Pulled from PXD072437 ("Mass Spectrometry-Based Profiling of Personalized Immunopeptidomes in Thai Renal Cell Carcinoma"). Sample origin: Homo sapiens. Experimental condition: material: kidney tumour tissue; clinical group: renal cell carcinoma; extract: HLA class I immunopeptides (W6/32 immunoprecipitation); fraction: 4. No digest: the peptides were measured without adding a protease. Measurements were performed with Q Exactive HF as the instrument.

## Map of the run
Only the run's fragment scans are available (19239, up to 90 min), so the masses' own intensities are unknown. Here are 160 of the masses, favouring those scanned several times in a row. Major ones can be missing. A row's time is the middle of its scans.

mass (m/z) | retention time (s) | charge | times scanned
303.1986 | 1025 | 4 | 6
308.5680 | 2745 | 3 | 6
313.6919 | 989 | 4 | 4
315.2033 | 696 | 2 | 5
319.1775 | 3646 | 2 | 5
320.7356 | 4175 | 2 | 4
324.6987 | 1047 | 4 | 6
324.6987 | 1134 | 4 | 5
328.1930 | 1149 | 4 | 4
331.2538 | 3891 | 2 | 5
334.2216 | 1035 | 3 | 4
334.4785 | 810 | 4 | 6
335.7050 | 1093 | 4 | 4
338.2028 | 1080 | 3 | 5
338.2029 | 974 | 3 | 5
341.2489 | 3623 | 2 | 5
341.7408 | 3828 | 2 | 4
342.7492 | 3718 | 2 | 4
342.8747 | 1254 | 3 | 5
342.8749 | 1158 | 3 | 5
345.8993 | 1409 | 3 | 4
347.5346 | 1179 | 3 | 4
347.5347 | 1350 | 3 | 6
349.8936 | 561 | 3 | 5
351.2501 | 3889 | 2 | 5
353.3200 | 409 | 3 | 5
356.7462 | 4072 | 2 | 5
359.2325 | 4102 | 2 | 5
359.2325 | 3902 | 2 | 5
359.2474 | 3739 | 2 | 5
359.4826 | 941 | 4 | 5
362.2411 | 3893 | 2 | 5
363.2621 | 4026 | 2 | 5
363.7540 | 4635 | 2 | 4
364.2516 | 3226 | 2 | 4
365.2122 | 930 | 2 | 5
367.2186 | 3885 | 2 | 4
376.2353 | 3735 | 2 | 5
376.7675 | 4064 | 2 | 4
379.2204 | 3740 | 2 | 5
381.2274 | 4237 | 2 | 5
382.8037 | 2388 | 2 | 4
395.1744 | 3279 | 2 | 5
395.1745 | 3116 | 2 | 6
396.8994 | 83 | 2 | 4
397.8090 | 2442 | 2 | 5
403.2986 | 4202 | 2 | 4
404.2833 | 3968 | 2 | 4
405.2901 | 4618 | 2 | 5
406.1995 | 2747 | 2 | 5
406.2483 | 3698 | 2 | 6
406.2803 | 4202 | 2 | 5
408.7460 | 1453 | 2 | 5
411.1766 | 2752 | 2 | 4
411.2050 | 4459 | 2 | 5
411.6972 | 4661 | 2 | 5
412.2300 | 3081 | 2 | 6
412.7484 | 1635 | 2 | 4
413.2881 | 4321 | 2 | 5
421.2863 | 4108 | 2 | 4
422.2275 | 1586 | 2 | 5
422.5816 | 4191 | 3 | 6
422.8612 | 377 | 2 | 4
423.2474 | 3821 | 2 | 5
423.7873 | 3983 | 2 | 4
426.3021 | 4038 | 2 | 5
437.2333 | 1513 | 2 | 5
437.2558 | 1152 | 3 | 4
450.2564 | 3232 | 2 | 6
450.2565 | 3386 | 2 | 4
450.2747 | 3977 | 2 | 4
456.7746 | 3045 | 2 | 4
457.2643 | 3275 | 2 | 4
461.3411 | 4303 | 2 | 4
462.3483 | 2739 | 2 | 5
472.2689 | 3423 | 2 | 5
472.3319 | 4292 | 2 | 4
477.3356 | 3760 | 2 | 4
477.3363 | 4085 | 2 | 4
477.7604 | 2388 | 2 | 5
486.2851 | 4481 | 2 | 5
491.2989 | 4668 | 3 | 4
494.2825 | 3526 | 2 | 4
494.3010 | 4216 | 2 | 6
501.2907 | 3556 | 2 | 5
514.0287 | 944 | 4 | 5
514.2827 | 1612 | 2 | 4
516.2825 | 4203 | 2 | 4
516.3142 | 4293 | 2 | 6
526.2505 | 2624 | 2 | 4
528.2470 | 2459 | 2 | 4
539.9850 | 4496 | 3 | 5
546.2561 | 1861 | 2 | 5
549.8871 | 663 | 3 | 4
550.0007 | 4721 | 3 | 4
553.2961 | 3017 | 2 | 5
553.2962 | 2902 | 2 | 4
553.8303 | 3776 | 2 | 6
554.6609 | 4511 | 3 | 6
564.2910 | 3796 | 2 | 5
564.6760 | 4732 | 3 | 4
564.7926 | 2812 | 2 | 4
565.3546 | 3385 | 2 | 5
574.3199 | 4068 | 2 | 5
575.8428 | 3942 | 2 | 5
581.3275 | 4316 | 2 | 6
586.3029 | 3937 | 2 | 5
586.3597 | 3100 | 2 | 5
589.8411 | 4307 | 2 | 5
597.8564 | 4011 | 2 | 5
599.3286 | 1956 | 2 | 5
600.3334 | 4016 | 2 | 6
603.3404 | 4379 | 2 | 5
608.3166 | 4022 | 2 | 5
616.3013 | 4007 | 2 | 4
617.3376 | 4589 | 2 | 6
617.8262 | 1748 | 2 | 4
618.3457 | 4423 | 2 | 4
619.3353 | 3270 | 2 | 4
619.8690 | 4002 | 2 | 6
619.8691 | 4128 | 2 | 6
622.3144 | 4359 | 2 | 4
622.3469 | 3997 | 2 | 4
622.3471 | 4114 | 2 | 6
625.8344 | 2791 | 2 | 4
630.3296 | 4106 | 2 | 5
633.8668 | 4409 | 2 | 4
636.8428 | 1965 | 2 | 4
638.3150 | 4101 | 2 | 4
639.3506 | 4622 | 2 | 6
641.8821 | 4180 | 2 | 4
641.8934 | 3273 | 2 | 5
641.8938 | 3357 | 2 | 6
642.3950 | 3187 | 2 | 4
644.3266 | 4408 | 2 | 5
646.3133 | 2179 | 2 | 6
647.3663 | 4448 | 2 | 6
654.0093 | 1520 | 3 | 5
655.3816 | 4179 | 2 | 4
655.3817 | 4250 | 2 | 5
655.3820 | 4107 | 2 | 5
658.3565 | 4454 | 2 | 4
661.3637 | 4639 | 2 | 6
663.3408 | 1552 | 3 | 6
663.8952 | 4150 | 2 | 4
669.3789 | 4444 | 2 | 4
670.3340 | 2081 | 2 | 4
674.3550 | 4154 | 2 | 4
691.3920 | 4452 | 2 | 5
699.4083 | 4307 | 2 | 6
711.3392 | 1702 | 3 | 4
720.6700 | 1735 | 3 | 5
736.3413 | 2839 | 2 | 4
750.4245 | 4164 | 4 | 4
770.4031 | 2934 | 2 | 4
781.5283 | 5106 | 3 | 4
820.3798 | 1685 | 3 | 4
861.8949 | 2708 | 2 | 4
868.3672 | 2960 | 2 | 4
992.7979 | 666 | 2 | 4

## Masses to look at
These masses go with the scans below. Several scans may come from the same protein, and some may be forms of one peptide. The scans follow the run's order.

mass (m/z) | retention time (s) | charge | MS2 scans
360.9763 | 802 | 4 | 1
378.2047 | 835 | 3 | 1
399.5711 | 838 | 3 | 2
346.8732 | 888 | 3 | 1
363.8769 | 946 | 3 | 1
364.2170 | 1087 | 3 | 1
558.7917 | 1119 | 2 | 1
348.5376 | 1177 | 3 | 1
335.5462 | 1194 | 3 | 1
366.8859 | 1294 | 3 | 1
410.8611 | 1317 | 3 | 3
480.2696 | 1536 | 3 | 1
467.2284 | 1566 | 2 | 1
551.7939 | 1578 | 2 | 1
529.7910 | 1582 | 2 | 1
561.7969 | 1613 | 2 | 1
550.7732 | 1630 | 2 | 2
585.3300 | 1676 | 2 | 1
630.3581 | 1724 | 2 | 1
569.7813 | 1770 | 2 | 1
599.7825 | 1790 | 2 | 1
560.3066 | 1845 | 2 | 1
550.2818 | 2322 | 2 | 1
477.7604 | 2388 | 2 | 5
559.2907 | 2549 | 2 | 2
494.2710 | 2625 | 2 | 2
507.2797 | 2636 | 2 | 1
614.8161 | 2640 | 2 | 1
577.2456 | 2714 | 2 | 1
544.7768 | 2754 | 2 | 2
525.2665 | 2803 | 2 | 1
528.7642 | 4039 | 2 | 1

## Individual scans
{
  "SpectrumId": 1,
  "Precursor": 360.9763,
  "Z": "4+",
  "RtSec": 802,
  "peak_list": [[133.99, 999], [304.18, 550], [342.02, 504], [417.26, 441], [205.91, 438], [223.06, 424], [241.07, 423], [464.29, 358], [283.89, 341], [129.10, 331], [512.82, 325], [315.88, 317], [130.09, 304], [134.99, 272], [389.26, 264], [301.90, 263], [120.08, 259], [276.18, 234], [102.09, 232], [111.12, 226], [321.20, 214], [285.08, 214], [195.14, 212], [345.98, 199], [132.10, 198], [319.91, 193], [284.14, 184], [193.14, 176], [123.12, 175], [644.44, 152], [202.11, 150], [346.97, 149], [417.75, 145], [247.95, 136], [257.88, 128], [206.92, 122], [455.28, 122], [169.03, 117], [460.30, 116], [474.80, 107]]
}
Fragment annotation:
644.44,y5
464.29,y7²⁺ +PW
512.82,y8²⁺ +P
304.18,b2 +RF
417.26,b3 +I
129.10,y1-H2O
130.09,y1-NH3
276.18,a2
389.26,a3
120.08,immonium F
Likeliest peptide: RFIPPWLKKQK [very likely, 90%]
Protein: Band 4.1-like protein 2 (EPB41L2, O43491)

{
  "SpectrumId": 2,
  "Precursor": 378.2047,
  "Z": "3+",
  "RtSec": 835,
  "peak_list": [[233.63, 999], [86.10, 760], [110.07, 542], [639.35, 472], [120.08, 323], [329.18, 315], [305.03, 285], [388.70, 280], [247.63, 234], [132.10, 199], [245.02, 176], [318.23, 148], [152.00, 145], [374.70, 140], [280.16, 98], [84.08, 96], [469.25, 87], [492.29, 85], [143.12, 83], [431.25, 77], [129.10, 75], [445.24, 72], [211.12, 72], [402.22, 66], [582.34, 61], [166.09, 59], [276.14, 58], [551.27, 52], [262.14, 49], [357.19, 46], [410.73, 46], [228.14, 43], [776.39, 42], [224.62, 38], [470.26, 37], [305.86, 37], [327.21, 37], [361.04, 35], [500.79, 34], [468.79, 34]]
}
Fragment annotation:
166.09,y1 +F
582.34,y4 +IRF
639.35,y5 +G
228.14,b2 +AR
357.19,b3 +E
247.63,b4²⁺ +H
551.27,b5 +G
276.14,b5²⁺
410.73,b7²⁺ +IR
211.12,b2-NH3
402.22,b7-NH3²⁺
327.21,GIR internal
86.10,immonium L/I
110.07,immonium H
120.08,immonium F
Likeliest peptide: AREHGIRFF [near certain, 99%]
Protein: Ras-related protein Rab-10 (RAB10, P61026) (or a close relative)

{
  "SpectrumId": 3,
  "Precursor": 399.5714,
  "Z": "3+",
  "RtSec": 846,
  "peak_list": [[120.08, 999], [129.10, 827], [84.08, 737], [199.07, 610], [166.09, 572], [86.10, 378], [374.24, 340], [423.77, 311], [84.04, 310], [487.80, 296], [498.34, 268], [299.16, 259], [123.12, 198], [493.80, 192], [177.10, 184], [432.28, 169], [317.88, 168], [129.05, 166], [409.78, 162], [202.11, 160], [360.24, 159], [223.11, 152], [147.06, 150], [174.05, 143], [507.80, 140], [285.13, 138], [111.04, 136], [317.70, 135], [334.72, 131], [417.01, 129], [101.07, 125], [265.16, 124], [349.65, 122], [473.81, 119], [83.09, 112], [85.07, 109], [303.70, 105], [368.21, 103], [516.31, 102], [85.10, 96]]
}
Fragment annotation:
166.09,y1 +F
223.11,y2 +G
317.70,b5²⁺
374.24,b6²⁺ +I
423.77,b7²⁺ +V
487.80,b8²⁺ +Q
516.31,b9²⁺ +G
507.80,b9-NH3²⁺
84.04,immonium Q-NH3
86.10,immonium L/I
101.07,immonium Q
120.08,immonium F
Likeliest peptide: RRHALIVQGF [near certain, 99%]
Protein: General transcription factor 3C polypeptide 3 (GTF3C3, Q9Y5Q9)

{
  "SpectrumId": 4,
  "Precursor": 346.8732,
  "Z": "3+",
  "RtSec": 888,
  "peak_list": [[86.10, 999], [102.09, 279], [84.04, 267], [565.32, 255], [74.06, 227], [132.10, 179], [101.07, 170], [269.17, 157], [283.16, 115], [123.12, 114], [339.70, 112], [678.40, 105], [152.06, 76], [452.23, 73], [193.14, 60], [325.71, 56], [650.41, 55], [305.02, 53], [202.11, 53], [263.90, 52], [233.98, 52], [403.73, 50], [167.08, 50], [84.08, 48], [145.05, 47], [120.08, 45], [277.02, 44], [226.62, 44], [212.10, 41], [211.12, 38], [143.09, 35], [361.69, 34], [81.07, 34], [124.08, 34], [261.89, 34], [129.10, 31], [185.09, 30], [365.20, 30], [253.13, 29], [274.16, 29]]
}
Fragment annotation:
132.10,y1 +L
365.20,b3 +ARH
452.23,b4 +S
226.62,b4²⁺
565.32,b5 +L
283.16,b5²⁺
678.40,b6 +L
339.70,b6²⁺
403.73,b7²⁺ +Q
211.12,b2-NH3
274.16,b5-H2O²⁺
650.41,a6
74.06,immonium T
84.04,immonium Q-NH3
86.10,immonium L/I
101.07,immonium Q
Likeliest peptide: ARHSLLQTL [near certain, 99%]
Protein: Ran GTPase-activating protein 1 (RANGAP1, P46060)

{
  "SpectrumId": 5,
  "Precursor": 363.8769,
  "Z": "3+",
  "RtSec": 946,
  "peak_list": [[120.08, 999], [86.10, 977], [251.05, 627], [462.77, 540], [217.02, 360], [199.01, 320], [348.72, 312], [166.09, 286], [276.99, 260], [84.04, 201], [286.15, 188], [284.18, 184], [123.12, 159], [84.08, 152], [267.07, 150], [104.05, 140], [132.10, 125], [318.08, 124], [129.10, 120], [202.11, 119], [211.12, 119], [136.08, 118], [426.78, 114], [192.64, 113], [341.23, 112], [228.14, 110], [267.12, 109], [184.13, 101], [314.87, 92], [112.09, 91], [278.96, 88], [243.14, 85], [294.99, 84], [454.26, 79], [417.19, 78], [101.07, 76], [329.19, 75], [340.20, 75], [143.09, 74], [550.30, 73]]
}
Fragment annotation:
166.09,y1 +F
550.30,y4 +RID
228.14,b2 +AR
341.23,b3 +L
348.72,b6²⁺ +AQR
462.77,b8²⁺ +ID
211.12,b2-NH3
340.20,b6-NH3²⁺
454.26,b8-NH3²⁺
84.04,immonium Q-NH3
86.10,immonium L/I
101.07,immonium Q
112.09,immonium R-NH3
120.08,immonium F
Likeliest peptide: ARLAQRIDF [very likely, 95%]
Protein: Mediator of RNA polymerase II transcription subunit 17 (MED17, Q9NVC6)

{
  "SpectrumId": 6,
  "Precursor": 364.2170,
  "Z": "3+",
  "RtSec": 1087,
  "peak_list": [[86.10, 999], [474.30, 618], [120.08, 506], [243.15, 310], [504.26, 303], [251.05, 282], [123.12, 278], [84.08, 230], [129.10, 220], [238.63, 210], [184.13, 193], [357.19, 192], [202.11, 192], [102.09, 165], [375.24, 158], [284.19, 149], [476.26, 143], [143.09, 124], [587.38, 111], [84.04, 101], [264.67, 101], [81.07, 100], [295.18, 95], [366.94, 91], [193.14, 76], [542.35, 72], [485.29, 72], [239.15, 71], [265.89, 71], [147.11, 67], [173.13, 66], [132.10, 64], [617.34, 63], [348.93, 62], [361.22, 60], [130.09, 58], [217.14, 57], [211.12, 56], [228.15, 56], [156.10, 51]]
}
Fragment annotation:
132.10,y1 +L
375.24,y3 +RS
474.30,y4 +V
587.38,y5 +L
228.15,b2 +AR
357.19,b3 +E
504.26,b4 +F
617.34,b5 +L
211.12,b2-NH3
476.26,a4
84.04,immonium E-H2O
86.10,immonium L/I
120.08,immonium F
Likeliest peptide: AREFLVRSL [near certain, 99%]
Protein: Neurobeachin-like protein 2 (NBEAL2, Q6ZNJ1)

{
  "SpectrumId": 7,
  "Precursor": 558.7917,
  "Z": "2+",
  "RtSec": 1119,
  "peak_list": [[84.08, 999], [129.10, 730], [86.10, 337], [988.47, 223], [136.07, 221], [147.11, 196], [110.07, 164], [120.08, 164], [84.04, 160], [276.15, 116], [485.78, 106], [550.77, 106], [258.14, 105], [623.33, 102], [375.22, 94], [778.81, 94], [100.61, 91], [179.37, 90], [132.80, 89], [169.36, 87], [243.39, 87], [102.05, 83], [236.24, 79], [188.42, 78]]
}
Fragment annotation:
147.11,y1 +K
276.15,y2 +E
375.22,y3 +V
623.33,y5 +TF
988.47,y8 +SMF
129.10,y1-H2O
258.14,y2-H2O
84.04,immonium E-H2O
84.08,immonium K-NH3
102.05,immonium E
120.08,immonium F
Likeliest peptide: KSMFTFVEK [near certain, 99%]
Protein: Synaptopodin (SYNPO, Q8N3V7)

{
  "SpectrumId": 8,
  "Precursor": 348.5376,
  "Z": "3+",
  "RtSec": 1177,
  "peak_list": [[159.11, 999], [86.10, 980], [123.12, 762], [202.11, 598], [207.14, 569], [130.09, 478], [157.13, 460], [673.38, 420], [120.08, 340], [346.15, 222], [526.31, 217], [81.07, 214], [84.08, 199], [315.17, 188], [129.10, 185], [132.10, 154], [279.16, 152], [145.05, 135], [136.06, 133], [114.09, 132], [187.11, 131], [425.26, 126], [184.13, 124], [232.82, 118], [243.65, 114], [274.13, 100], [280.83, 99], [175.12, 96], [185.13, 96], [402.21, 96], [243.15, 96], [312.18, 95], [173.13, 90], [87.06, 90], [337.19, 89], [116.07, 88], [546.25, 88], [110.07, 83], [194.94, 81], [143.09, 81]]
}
Fragment annotation:
175.12,y1 +R
312.18,y2 +H
425.26,y3 +I
526.31,y4 +T
673.38,y5 +F
337.19,y5²⁺
187.11,b2 +SV
159.11,a2
86.10,immonium L/I
110.07,immonium H
120.08,immonium F
Likeliest peptide: SVAIFTIHR [near certain, 99%]
Protein: Angiopoietin-1 receptor (TEK, Q02763)

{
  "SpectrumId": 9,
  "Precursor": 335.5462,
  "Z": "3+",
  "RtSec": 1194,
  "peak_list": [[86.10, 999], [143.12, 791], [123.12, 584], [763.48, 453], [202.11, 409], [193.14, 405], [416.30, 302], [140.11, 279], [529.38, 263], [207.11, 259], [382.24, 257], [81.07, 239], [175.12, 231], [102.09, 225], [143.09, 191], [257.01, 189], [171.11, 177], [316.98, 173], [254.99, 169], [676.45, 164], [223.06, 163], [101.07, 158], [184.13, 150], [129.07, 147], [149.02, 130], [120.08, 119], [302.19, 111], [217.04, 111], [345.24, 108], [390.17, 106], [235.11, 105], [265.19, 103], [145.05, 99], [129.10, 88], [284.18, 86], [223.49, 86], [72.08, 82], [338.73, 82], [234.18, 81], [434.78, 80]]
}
Fragment annotation:
175.12,y1 +R
416.30,y3 +IK
529.38,y4 +I
265.19,y4²⁺
676.45,y5 +F
338.73,y5²⁺
763.48,y6 +S
382.24,y6²⁺
129.07,b2 +AG
101.07,a2
86.10,immonium L/I
120.08,immonium F
Likeliest peptide: AGISFIIKR [near certain, 99%]
Protein: General transcription factor II-I (GTF2I, P78347)

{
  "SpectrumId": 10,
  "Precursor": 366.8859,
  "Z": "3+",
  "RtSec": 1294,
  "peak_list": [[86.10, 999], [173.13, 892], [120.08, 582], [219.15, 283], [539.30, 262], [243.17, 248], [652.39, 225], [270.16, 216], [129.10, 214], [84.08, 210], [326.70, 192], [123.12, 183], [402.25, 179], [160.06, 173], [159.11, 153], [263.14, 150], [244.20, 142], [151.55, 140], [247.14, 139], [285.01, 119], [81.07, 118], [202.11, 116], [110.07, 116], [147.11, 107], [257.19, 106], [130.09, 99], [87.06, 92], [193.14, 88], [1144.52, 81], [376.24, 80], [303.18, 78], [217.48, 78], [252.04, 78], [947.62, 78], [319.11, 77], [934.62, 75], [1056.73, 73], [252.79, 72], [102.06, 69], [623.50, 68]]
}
Fragment annotation:
303.18,y2 +QR
402.25,y3 +V
539.30,y4 +H
270.16,y4²⁺
652.39,y5 +L
326.70,y5²⁺
376.24,y6²⁺ +V
173.13,a2
219.15,FV-CO internal
247.14,FV internal
86.10,immonium L/I
110.07,immonium H
120.08,immonium F
Likeliest peptide: SLFVLHVQR [near certain, 99%]
Protein: Unconventional myosin-Ic (MYO1C, O00159)

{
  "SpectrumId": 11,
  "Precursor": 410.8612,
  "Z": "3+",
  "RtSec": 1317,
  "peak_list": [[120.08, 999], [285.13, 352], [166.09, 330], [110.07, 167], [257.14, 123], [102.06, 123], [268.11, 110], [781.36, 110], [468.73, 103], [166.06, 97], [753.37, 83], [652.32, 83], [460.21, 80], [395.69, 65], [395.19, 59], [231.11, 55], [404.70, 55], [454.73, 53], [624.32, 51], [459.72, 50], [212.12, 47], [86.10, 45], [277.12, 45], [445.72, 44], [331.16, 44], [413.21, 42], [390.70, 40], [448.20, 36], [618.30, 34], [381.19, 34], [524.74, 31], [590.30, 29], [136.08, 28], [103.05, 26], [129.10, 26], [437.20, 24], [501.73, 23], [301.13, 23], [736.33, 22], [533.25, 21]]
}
Fragment annotation:
166.09,y1 +F
285.13,b2 +FH
448.20,b3 +Y
331.16,b5²⁺ +GR
404.70,b6²⁺ +F
468.73,b7²⁺ +Q
533.25,b8²⁺ +E
277.12,y2-H2O
395.69,b6-H2O²⁺
460.21,b7-NH3²⁺
524.74,b8-NH3²⁺
257.14,a2
301.13,HY internal
102.06,immonium E
110.07,immonium H
120.08,immonium F
136.08,immonium Y
Likeliest peptide: FHYGRFQEF [near certain, 99%]
Protein: Antiviral innate immune response effector IFIT1 (IFIT1, P09914)

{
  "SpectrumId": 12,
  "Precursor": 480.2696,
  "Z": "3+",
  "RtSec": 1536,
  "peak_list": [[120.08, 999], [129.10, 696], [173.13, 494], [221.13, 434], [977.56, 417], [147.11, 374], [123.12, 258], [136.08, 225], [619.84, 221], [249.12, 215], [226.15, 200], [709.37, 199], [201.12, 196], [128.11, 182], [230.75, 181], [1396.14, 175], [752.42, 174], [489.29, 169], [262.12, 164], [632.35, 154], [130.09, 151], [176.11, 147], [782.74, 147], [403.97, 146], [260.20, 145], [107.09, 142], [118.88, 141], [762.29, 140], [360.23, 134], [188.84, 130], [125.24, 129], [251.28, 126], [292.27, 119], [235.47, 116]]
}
Fragment annotation:
147.11,y1 +K
752.42,y6
977.56,y8 +PK
489.29,y8²⁺
619.84,y10²⁺ +FN
201.12,b2 +VT
129.10,y1-H2O
130.09,y1-NH3
173.13,a2
221.13,TF-CO internal
226.15,PK internal
249.12,TF internal
262.12,FN internal
120.08,immonium F
136.08,immonium Y
Likeliest peptide: VTFNPKYDTLLK [very likely, 90%]
Protein: Methionine aminopeptidase 2 (METAP2, P50579)

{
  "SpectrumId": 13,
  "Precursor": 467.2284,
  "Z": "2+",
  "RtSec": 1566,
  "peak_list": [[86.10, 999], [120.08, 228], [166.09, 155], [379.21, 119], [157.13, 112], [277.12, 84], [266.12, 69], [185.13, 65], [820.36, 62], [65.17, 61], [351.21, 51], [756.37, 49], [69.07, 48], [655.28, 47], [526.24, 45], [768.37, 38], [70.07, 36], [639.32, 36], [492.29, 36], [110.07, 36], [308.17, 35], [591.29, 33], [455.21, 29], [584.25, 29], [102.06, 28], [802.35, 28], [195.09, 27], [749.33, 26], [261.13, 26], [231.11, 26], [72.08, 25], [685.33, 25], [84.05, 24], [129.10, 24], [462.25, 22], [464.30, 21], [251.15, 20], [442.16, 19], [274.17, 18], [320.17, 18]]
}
Fragment annotation:
166.09,y1 +F
442.16,y3 +M[+15.9949]E
749.33,y6 +GHI
820.36,y7 +A
185.13,b2 +IA
379.21,b4 +GH
492.29,b5 +I
639.32,b6 +M[+15.9949]
320.17,b6²⁺
768.37,b7 +E
277.12,y2-H2O
685.33,y6-CH4SO
756.37,y7-CH4SO
802.35,y7-H2O
157.13,a2
351.21,a4
464.30,a5
195.09,GH internal
251.15,HI internal
261.13,IM[+15.9949] internal
266.12,AGH internal
308.17,GHI internal
455.21,GHIM[+15.9949] internal
84.05,immonium E-H2O
86.10,immonium L/I
102.06,immonium E
110.07,immonium H
120.08,immonium F
Likeliest peptide: IAGHIM[+15.9949]EF [near certain, 99%]
Protein: Pumilio homolog 1 (PUM1, Q14671)

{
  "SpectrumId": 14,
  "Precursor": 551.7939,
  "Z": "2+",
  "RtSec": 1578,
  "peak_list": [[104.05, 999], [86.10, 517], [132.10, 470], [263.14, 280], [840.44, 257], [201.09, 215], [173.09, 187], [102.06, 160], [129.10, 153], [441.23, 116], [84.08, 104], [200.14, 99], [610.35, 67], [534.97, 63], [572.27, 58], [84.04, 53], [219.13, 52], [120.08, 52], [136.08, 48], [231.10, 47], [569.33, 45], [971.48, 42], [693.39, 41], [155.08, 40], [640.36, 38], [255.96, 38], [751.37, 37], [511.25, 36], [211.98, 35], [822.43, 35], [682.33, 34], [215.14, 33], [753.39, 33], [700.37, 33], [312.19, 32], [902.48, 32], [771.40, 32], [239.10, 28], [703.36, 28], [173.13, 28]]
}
Fragment annotation:
132.10,y1 +L
263.14,y2 +M
201.09,b2 +AE
610.35,b6
840.44,b8 +TE
971.48,b9 +M
693.39,b7-H2O
822.43,b8-H2O
173.09,a2
200.14,AK internal
215.14,IT internal
231.10,TE internal
312.19,PIT internal
441.23,PITE internal
572.27,PITEM internal
84.04,immonium E-H2O
84.08,immonium K-NH3
86.10,immonium L/I
102.06,immonium E
104.05,immonium M
Likeliest peptide: AEAKPITEML [near certain, 99%]
Protein: Transcription factor BTF3 homolog 4 (BTF3L4, Q96K17)

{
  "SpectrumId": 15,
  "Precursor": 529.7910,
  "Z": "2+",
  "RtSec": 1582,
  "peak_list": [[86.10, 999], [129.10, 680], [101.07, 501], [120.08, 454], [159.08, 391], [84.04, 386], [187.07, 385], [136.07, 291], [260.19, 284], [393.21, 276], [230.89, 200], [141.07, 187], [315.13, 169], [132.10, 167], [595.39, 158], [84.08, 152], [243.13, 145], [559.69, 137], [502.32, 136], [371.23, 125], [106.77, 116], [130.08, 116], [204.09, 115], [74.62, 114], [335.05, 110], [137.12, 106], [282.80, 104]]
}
Fragment annotation:
132.10,y1 +L
260.19,y2 +K
502.32,y4 +LE
187.07,b2 +GE
315.13,b3 +Q
371.23,y3-H2O
159.08,a2
84.04,immonium E-H2O
84.08,immonium K-NH3
86.10,immonium L/I
101.07,immonium Q
Likeliest peptide: GEQLELEKL [very likely, 85%]; else QADELLEKI [long shot, 5%]
Protein: Serologically defined colon cancer antigen 8 (SDCCAG8, Q86SQ7)

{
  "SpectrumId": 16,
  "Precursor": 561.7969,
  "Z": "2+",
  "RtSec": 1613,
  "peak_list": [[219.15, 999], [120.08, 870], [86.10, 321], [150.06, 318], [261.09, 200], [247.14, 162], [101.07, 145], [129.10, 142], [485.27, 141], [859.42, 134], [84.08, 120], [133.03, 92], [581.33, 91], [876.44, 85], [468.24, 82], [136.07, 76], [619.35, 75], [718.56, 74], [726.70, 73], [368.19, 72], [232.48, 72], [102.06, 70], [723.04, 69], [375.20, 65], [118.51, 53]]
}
Fragment annotation:
150.06,y1 +M
619.35,y5
876.44,y7 +QE
247.14,b2 +FV
375.20,b3 +Q
261.09,y2-H2O
859.42,y7-NH3
219.15,a2
485.27,VQEK internal
84.08,immonium K-NH3
86.10,immonium L/I
101.07,immonium Q
102.06,immonium E
120.08,immonium F
Likeliest peptide: FVQEKVLEM [very likely, 95%]
Protein: Ras-interacting protein 1 (RASIP1, Q5U651)

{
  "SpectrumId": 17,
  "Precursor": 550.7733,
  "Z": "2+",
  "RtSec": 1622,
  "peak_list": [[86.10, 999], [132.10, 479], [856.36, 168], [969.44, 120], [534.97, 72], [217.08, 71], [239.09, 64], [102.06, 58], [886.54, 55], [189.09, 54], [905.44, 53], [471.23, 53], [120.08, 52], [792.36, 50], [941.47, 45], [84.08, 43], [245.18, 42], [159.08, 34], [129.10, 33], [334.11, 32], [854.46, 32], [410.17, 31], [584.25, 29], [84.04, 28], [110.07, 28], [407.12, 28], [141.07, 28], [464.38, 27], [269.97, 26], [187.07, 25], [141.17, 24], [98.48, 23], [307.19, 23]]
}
Fragment annotation:
132.10,y1 +L
245.18,y2 +L
187.07,b2 +GE
334.11,b3 +M[+15.9949]
584.25,b5 +LH
856.36,b9
969.44,b10 +L
792.36,b9-CH4SO
905.44,b10-CH4SO
159.08,a2
84.04,immonium E-H2O
86.10,immonium L/I
102.06,immonium E
110.07,immonium H
Likeliest peptide: GEM[+15.9949]LHGTGGLL [near certain, 99%]
Protein: Folate receptor beta (FOLR2, P14207)

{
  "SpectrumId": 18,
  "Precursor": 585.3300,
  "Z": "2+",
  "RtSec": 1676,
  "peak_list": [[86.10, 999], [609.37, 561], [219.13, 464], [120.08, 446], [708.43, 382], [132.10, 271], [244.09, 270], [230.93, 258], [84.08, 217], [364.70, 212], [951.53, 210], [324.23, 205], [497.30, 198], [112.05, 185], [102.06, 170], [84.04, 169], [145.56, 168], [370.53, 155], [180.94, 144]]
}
Fragment annotation:
132.10,y1 +L
219.13,y2 +S
609.37,b5
708.43,b6 +V
951.53,b8 +NE
244.09,NE internal
324.23,PLL internal
84.04,immonium E-H2O
86.10,immonium L/I
102.06,immonium E
Likeliest peptide: REPLLVNESL [very likely, 90%]
Protein: Biorientation of chromosomes in cell division protein 1-like 1 (BOD1L1, Q8NFC6)

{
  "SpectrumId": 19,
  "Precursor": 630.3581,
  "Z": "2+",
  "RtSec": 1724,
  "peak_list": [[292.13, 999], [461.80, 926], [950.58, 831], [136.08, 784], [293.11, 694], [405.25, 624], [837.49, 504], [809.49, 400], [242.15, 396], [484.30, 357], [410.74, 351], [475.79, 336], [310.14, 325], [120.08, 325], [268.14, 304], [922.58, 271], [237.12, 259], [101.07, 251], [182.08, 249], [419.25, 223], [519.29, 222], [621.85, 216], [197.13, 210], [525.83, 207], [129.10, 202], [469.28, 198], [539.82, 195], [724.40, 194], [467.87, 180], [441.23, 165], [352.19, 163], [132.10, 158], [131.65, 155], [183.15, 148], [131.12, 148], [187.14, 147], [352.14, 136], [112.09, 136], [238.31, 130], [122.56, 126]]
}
Fragment annotation:
182.08,y1 +Y
310.14,y2 +Q
268.14,b2 +[-17.0265]-QR
724.40,b6
837.49,b7 +I
419.25,b7²⁺
950.58,b8 +L
475.79,b8²⁺
539.82,b9²⁺ +Q
292.13,y2-H2O
293.11,y2-NH3
519.29,y4-NH3
410.74,b7-NH3²⁺
809.49,a7
922.58,a8
621.85,precursor-NH3²⁺
242.15,LQ internal
101.07,immonium Q
136.08,immonium Y
Likeliest peptide: [-17.0265]-QRLKTNILQY [very likely, 85%]
Protein: Retinoblastoma-associated protein (RB1, P06400)

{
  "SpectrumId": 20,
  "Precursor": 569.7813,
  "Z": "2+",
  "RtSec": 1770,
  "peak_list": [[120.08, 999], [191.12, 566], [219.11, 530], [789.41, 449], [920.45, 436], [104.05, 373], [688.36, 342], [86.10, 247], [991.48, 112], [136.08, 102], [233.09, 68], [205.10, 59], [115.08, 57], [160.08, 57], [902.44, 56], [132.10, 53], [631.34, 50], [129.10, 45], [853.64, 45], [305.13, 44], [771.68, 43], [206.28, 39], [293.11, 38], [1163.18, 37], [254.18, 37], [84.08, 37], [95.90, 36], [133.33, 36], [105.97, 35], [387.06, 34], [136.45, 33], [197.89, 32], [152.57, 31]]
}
Fragment annotation:
132.10,y1 +L
631.34,y5
688.36,y6 +G
789.41,y7 +T
920.45,y8 +M
991.48,y9 +A
219.11,b2 +FA
902.44,y8-H2O
191.12,a2
205.10,MT-CO internal
233.09,MT internal
86.10,immonium L/I
104.05,immonium M
120.08,immonium F
Likeliest peptide: FAMTGERVDL [near certain, 99%]
Protein: SWI/SNF-related matrix-associated actin-dependent regulator of chromatin subfamily A member 2 (SMARCA2, P51531)

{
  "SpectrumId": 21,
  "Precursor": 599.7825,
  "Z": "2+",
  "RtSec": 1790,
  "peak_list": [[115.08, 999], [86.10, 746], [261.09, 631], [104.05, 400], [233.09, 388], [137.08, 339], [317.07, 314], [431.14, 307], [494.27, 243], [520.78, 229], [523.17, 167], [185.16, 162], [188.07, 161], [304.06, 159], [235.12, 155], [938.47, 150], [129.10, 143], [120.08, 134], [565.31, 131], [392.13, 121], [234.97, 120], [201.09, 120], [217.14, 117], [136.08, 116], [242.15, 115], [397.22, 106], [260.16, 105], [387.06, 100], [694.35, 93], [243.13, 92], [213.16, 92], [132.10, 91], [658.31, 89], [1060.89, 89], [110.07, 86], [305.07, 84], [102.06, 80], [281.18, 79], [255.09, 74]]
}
Fragment annotation:
132.10,y1 +L
260.16,y2 +Q
397.22,y3 +H
494.27,y4 +P
565.31,y5 +A
694.35,y6 +E
938.47,y8 +ML
261.09,b2 +ME
392.13,b3 +M
242.15,y2-H2O
243.13,y2-NH3
233.09,a2
201.09,EA internal
235.12,PH internal
86.10,immonium L/I
102.06,immonium E
104.05,immonium M
110.07,immonium H
Likeliest peptide: MEMLEAPHQL [near certain, 99%]
Protein: Retinoic acid receptor RXR-beta (RXRB, P28702)

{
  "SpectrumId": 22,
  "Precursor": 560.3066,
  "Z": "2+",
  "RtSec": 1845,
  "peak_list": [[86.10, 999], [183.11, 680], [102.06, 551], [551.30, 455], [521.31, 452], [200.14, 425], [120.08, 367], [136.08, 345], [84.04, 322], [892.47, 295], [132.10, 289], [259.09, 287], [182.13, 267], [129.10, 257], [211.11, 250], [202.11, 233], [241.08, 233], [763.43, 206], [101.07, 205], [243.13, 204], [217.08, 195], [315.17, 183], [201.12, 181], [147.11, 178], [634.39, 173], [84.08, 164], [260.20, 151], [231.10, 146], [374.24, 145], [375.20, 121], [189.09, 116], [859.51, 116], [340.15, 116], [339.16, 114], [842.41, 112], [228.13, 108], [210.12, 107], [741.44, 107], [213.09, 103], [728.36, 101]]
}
Fragment annotation:
147.11,y1 +K
260.20,y2 +L
374.24,y3 +N
521.31,y4 +F
634.39,y5 +I
763.43,y6 +E
892.47,y7 +E
228.13,b2 +QV
129.10,y1-H2O
210.12,b2-H2O
211.11,b2-NH3
339.16,b3-H2O
340.15,b3-NH3
728.36,b6-H2O
842.41,b7-H2O
101.07,a1
200.14,a2
551.30,precursor-H2O²⁺
231.10,EE-CO internal
241.08,EE-H2O internal
243.13,EI internal
259.09,EE internal
375.20,IFN internal
84.04,immonium E-H2O
84.08,immonium K-NH3
86.10,immonium L/I
102.06,immonium E
120.08,immonium F
Likeliest peptide: QVEEIFNLK [near certain, 99%]
Protein: General transcription factor II-I (GTF2I, P78347)

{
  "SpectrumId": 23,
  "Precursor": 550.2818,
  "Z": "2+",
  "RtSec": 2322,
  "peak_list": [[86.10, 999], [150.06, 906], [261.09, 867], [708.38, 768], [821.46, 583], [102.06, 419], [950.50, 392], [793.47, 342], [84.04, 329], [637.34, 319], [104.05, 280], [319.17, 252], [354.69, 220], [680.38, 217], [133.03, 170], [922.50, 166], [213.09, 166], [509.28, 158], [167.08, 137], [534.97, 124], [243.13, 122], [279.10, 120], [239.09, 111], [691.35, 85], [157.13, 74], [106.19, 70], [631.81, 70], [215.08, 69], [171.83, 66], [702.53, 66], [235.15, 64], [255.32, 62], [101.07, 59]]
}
Fragment annotation:
150.06,y1 +M
279.10,y2 +E
509.28,b4
637.34,b5 +Q
319.17,b5²⁺
708.38,b6 +A
354.69,b6²⁺
821.46,b7 +L
950.50,b8 +E
261.09,y2-H2O
691.35,b6-NH3
84.04,a1
680.38,a6
793.47,a7
243.13,LE internal
86.10,immonium L/I
101.07,immonium Q
102.06,immonium E
104.05,immonium M
Likeliest peptide: [-17.0265]-QRLQQALEM [near certain, 99%]
Protein: Enhancer of filamentation 1 (NEDD9, Q14511)

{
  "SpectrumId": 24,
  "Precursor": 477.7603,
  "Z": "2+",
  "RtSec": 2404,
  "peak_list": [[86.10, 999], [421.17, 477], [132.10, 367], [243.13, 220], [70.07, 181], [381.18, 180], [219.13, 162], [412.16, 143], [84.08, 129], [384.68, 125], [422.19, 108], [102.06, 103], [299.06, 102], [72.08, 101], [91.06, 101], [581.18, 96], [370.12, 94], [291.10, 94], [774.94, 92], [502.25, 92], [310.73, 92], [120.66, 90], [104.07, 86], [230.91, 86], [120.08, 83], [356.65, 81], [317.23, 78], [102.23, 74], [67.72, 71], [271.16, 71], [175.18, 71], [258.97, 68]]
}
Fragment annotation:
132.10,y1 +L
219.13,y2 +S
502.25,y5 +PGE
243.13,b2 +IE
381.18,PPGE internal
70.07,immonium P
86.10,immonium L/I
102.06,immonium E
Likeliest peptide: IEIPPGESL [likely, 65%]; else LEAPPEVSL [long shot, 20%]; else LEPAPLDSL [long shot, 10%]
Protein: Junctional cadherin 5-associated protein (JCAD, Q9P266), if the peptide is right

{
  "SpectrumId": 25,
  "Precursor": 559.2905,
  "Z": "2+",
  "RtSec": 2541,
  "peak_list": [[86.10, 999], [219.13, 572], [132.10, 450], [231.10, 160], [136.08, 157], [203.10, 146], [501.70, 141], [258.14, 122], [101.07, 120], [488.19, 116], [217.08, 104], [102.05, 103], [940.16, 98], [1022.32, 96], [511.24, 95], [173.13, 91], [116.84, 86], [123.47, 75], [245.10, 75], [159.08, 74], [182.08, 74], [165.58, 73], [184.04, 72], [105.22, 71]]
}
Fragment annotation:
132.10,y1 +L
219.13,y2 +S
231.10,b2 +TE
488.19,b4 +EQ
203.10,a2
258.14,GLS internal
86.10,immonium L/I
101.07,immonium Q
102.05,immonium E
Likeliest peptide: TEEQLQGLSL [very likely, 90%]
Protein: SAM and SH3 domain-containing protein 3 (SASH3, O75995)

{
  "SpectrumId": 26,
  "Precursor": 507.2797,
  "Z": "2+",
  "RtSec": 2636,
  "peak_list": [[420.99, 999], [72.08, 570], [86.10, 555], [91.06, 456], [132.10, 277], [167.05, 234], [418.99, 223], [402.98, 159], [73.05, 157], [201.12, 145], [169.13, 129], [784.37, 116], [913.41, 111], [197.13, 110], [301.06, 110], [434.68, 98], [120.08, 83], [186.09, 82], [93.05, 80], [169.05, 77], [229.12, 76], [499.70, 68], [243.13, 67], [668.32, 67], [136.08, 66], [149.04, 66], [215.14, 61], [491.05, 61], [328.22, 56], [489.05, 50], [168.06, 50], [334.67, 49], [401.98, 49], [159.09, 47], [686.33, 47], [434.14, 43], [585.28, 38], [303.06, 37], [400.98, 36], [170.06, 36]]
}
Fragment annotation:
132.10,y1 +L
328.22,y3 +PV
243.13,b2 +LE
585.28,b5 +NDI
686.33,b6 +T
668.32,b6-H2O
215.14,a2
72.08,immonium V
86.10,immonium L/I
Likeliest peptide: LENDITPVL [very likely, 95%]
Protein: E3 ubiquitin-protein ligase SMURF1 (SMURF1, Q9HCE7)

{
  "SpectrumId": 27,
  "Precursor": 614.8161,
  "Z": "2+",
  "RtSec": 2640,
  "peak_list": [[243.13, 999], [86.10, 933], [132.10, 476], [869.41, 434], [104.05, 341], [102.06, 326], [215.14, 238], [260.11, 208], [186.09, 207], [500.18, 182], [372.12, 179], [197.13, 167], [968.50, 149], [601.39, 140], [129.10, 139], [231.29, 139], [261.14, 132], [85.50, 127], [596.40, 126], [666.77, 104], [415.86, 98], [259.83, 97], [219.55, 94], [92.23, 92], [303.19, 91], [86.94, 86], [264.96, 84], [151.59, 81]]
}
Fragment annotation:
132.10,y1 +L
261.14,y2 +E
601.39,y5 +KLV
372.12,b3 +[-17.0265]-QEM
500.18,b4 +Q
869.41,b7 +QKL
243.13,y2-H2O
260.11,MQ internal
86.10,immonium L/I
102.06,immonium E
104.05,immonium M
Likeliest peptide: [-17.0265]-QEMQQKLVEL [near certain, 99%]
Protein: CCAAT/enhancer-binding protein delta (CEBPD, P49716)

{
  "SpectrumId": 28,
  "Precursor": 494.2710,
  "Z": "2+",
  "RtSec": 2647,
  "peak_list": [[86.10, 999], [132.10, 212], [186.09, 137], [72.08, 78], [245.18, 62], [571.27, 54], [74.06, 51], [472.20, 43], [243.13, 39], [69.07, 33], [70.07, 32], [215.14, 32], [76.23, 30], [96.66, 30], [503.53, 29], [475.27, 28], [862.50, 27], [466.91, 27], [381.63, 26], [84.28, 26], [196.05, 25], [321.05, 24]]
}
Fragment annotation:
132.10,y1 +L
245.18,y2 +I
243.13,b2 +IE
472.20,b4 +ND
571.27,b5 +V
215.14,a2
72.08,immonium V
74.06,immonium T
86.10,immonium L/I
Likeliest peptide: IENDVATIL [near certain, 99%]
Protein: Actin-binding protein WASF1 (WASF1, Q92558)

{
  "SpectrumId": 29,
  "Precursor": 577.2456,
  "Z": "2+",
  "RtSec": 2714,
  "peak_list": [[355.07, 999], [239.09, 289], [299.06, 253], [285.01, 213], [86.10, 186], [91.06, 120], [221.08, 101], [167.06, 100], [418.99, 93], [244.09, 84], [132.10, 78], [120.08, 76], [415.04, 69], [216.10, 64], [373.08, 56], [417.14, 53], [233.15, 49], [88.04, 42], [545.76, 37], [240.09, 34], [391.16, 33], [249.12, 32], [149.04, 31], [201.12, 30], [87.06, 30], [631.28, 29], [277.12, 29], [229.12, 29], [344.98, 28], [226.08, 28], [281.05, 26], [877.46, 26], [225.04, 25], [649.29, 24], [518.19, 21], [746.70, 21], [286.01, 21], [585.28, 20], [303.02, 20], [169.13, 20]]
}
Fragment annotation:
132.10,y1 +L
233.15,y2 +T
649.29,y6
244.09,b2 +NE
391.16,b3 +F
631.28,y6-H2O
226.08,b2-H2O
87.06,a1
216.10,a2
86.10,immonium L/I
88.04,immonium D
120.08,immonium F
Likeliest peptide: NEFNPM[+15.9949]GDTL [near certain, 98%]
Protein: DNA damage-binding protein 2 (DDB2, Q92466)

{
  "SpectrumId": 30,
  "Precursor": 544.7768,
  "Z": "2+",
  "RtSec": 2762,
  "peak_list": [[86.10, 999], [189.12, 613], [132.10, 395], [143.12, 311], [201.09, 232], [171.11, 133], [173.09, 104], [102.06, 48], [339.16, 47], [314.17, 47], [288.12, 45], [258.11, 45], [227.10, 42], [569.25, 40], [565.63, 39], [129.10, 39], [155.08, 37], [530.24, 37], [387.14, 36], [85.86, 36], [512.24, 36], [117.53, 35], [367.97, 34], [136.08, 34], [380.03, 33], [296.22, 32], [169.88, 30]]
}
Fragment annotation:
132.10,y1 +L
189.12,y2 +G
201.09,b2 +AE
314.17,b3 +I
171.11,y2-H2O
173.09,a2
258.11,AEG internal
288.12,TDA internal
86.10,immonium L/I
102.06,immonium E
Likeliest peptide: AEITDAEGLGL [near certain, 99%]
Protein: Dynactin subunit 1 (DCTN1, Q14203)

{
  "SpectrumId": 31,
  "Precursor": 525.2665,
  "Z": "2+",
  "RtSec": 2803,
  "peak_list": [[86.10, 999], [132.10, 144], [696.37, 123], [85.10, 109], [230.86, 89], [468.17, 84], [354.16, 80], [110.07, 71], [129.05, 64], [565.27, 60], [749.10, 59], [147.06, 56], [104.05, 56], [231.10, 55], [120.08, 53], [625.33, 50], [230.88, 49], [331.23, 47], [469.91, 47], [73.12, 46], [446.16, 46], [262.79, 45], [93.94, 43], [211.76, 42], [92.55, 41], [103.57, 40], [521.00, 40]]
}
Fragment annotation:
132.10,y1 +L
625.33,y6
696.37,y7 +A
354.16,b3 +[-17.0265]-QEI
86.10,immonium L/I
110.07,immonium H
Likeliest peptide: [-17.0265]-QEIADAHGLL [very likely, 90%]
Protein: Amyloid-beta A4 precursor protein-binding family A member 3 (APBA3, O96018)

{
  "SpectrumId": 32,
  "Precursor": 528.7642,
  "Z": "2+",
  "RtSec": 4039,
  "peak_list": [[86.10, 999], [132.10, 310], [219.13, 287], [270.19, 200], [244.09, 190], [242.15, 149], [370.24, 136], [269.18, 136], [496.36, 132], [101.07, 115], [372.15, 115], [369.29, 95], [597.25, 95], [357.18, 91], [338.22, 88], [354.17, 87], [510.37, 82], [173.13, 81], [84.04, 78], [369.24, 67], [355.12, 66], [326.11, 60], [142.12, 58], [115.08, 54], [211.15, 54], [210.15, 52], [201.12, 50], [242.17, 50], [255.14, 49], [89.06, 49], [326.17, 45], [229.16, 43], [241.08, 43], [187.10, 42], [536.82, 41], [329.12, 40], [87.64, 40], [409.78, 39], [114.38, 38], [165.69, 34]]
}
Fragment annotation:
132.10,y1 +L
219.13,y2 +S
241.08,b2 +[-17.0265]-QE
354.17,b3 +I
597.25,b5 +QD
201.12,y2-H2O
84.04,a1
326.17,a3
242.15,IQ internal
244.09,QD internal
357.18,IQD internal
372.15,QDQ internal
86.10,immonium L/I
101.07,immonium Q
Likeliest peptide: [-17.0265]-QEIQDQLSL [near certain, 99%]
Protein: Interferon-induced GTP-binding protein Mx1 (MX1, P20591)

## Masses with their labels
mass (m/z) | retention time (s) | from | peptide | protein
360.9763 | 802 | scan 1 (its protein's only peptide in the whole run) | RFIPPWLKKQK | EPB41L2 (rests on one peptide)
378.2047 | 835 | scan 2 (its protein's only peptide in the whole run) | AREHGIRFF | RAB10 (or a close relative) (rests on one peptide)
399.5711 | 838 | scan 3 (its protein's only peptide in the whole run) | RRHALIVQGF | GTF3C3 (rests on one peptide)
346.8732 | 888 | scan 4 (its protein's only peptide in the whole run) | ARHSLLQTL | RANGAP1 (rests on one peptide)
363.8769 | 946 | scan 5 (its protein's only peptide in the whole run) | ARLAQRIDF | MED17 (rests on one peptide)
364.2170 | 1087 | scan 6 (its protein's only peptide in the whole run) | AREFLVRSL | NBEAL2 (rests on one peptide)
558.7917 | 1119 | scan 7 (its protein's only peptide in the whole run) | KSMFTFVEK | SYNPO (rests on one peptide)
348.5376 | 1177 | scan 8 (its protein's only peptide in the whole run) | SVAIFTIHR | TEK (rests on one peptide)
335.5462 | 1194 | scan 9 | AGISFIIKR | GTF2I
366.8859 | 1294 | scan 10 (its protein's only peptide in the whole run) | SLFVLHVQR | MYO1C (rests on one peptide)
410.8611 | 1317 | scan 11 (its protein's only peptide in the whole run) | FHYGRFQEF | IFIT1 (rests on one peptide)
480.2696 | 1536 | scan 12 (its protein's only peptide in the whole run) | VTFNPKYDTLLK | METAP2 (rests on one peptide)
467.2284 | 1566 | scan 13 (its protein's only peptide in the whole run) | IAGHIM[+15.9949]EF | PUM1 (rests on one peptide)
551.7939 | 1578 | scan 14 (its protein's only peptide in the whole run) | AEAKPITEML | BTF3L4 (rests on one peptide)
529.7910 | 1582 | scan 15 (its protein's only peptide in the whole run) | GEQLELEKL | SDCCAG8 (rests on one peptide)
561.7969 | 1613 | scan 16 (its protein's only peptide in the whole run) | FVQEKVLEM | RASIP1 (rests on one peptide)
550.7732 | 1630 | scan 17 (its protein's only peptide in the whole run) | GEM[+15.9949]LHGTGGLL | FOLR2 (rests on one peptide)
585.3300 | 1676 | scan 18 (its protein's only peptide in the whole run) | REPLLVNESL | BOD1L1 (rests on one peptide)
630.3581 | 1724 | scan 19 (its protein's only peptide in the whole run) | [-17.0265]-QRLKTNILQY | RB1 (rests on one peptide)
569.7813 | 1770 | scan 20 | FAMTGERVDL | SMARCA2
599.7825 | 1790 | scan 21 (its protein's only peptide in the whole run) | MEMLEAPHQL | RXRB (rests on one peptide)
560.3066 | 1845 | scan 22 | QVEEIFNLK | GTF2I
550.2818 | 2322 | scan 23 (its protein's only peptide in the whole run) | [-17.0265]-QRLQQALEM | NEDD9 (rests on one peptide)
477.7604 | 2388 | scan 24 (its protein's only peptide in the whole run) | IEIPPGESL (uncertain) | JCAD, if the peptide is right (rests on one peptide)
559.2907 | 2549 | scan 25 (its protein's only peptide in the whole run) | TEEQLQGLSL | SASH3 (rests on one peptide)
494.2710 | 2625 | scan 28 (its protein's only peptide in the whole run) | IENDVATIL | WASF1 (rests on one peptide)
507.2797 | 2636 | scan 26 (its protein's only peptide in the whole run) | LENDITPVL | SMURF1 (rests on one peptide)
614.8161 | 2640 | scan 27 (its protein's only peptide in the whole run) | [-17.0265]-QEMQQKLVEL | CEBPD (rests on one peptide)
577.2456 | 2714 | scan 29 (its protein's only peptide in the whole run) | NEFNPM[+15.9949]GDTL | DDB2 (rests on one peptide)
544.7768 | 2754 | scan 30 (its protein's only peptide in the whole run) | AEITDAEGLGL | DCTN1 (rests on one peptide)
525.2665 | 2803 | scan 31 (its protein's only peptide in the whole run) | [-17.0265]-QEIADAHGLL | APBA3 (rests on one peptide)
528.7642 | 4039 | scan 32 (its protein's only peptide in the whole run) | [-17.0265]-QEIQDQLSL | MX1 (rests on one peptide)

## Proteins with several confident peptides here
- Scans 9 and 22: 2 peptides of General transcription factor II-I (GTF2I, P78347). These scans cover residues 178-186 and 574-582 of its 998 residues.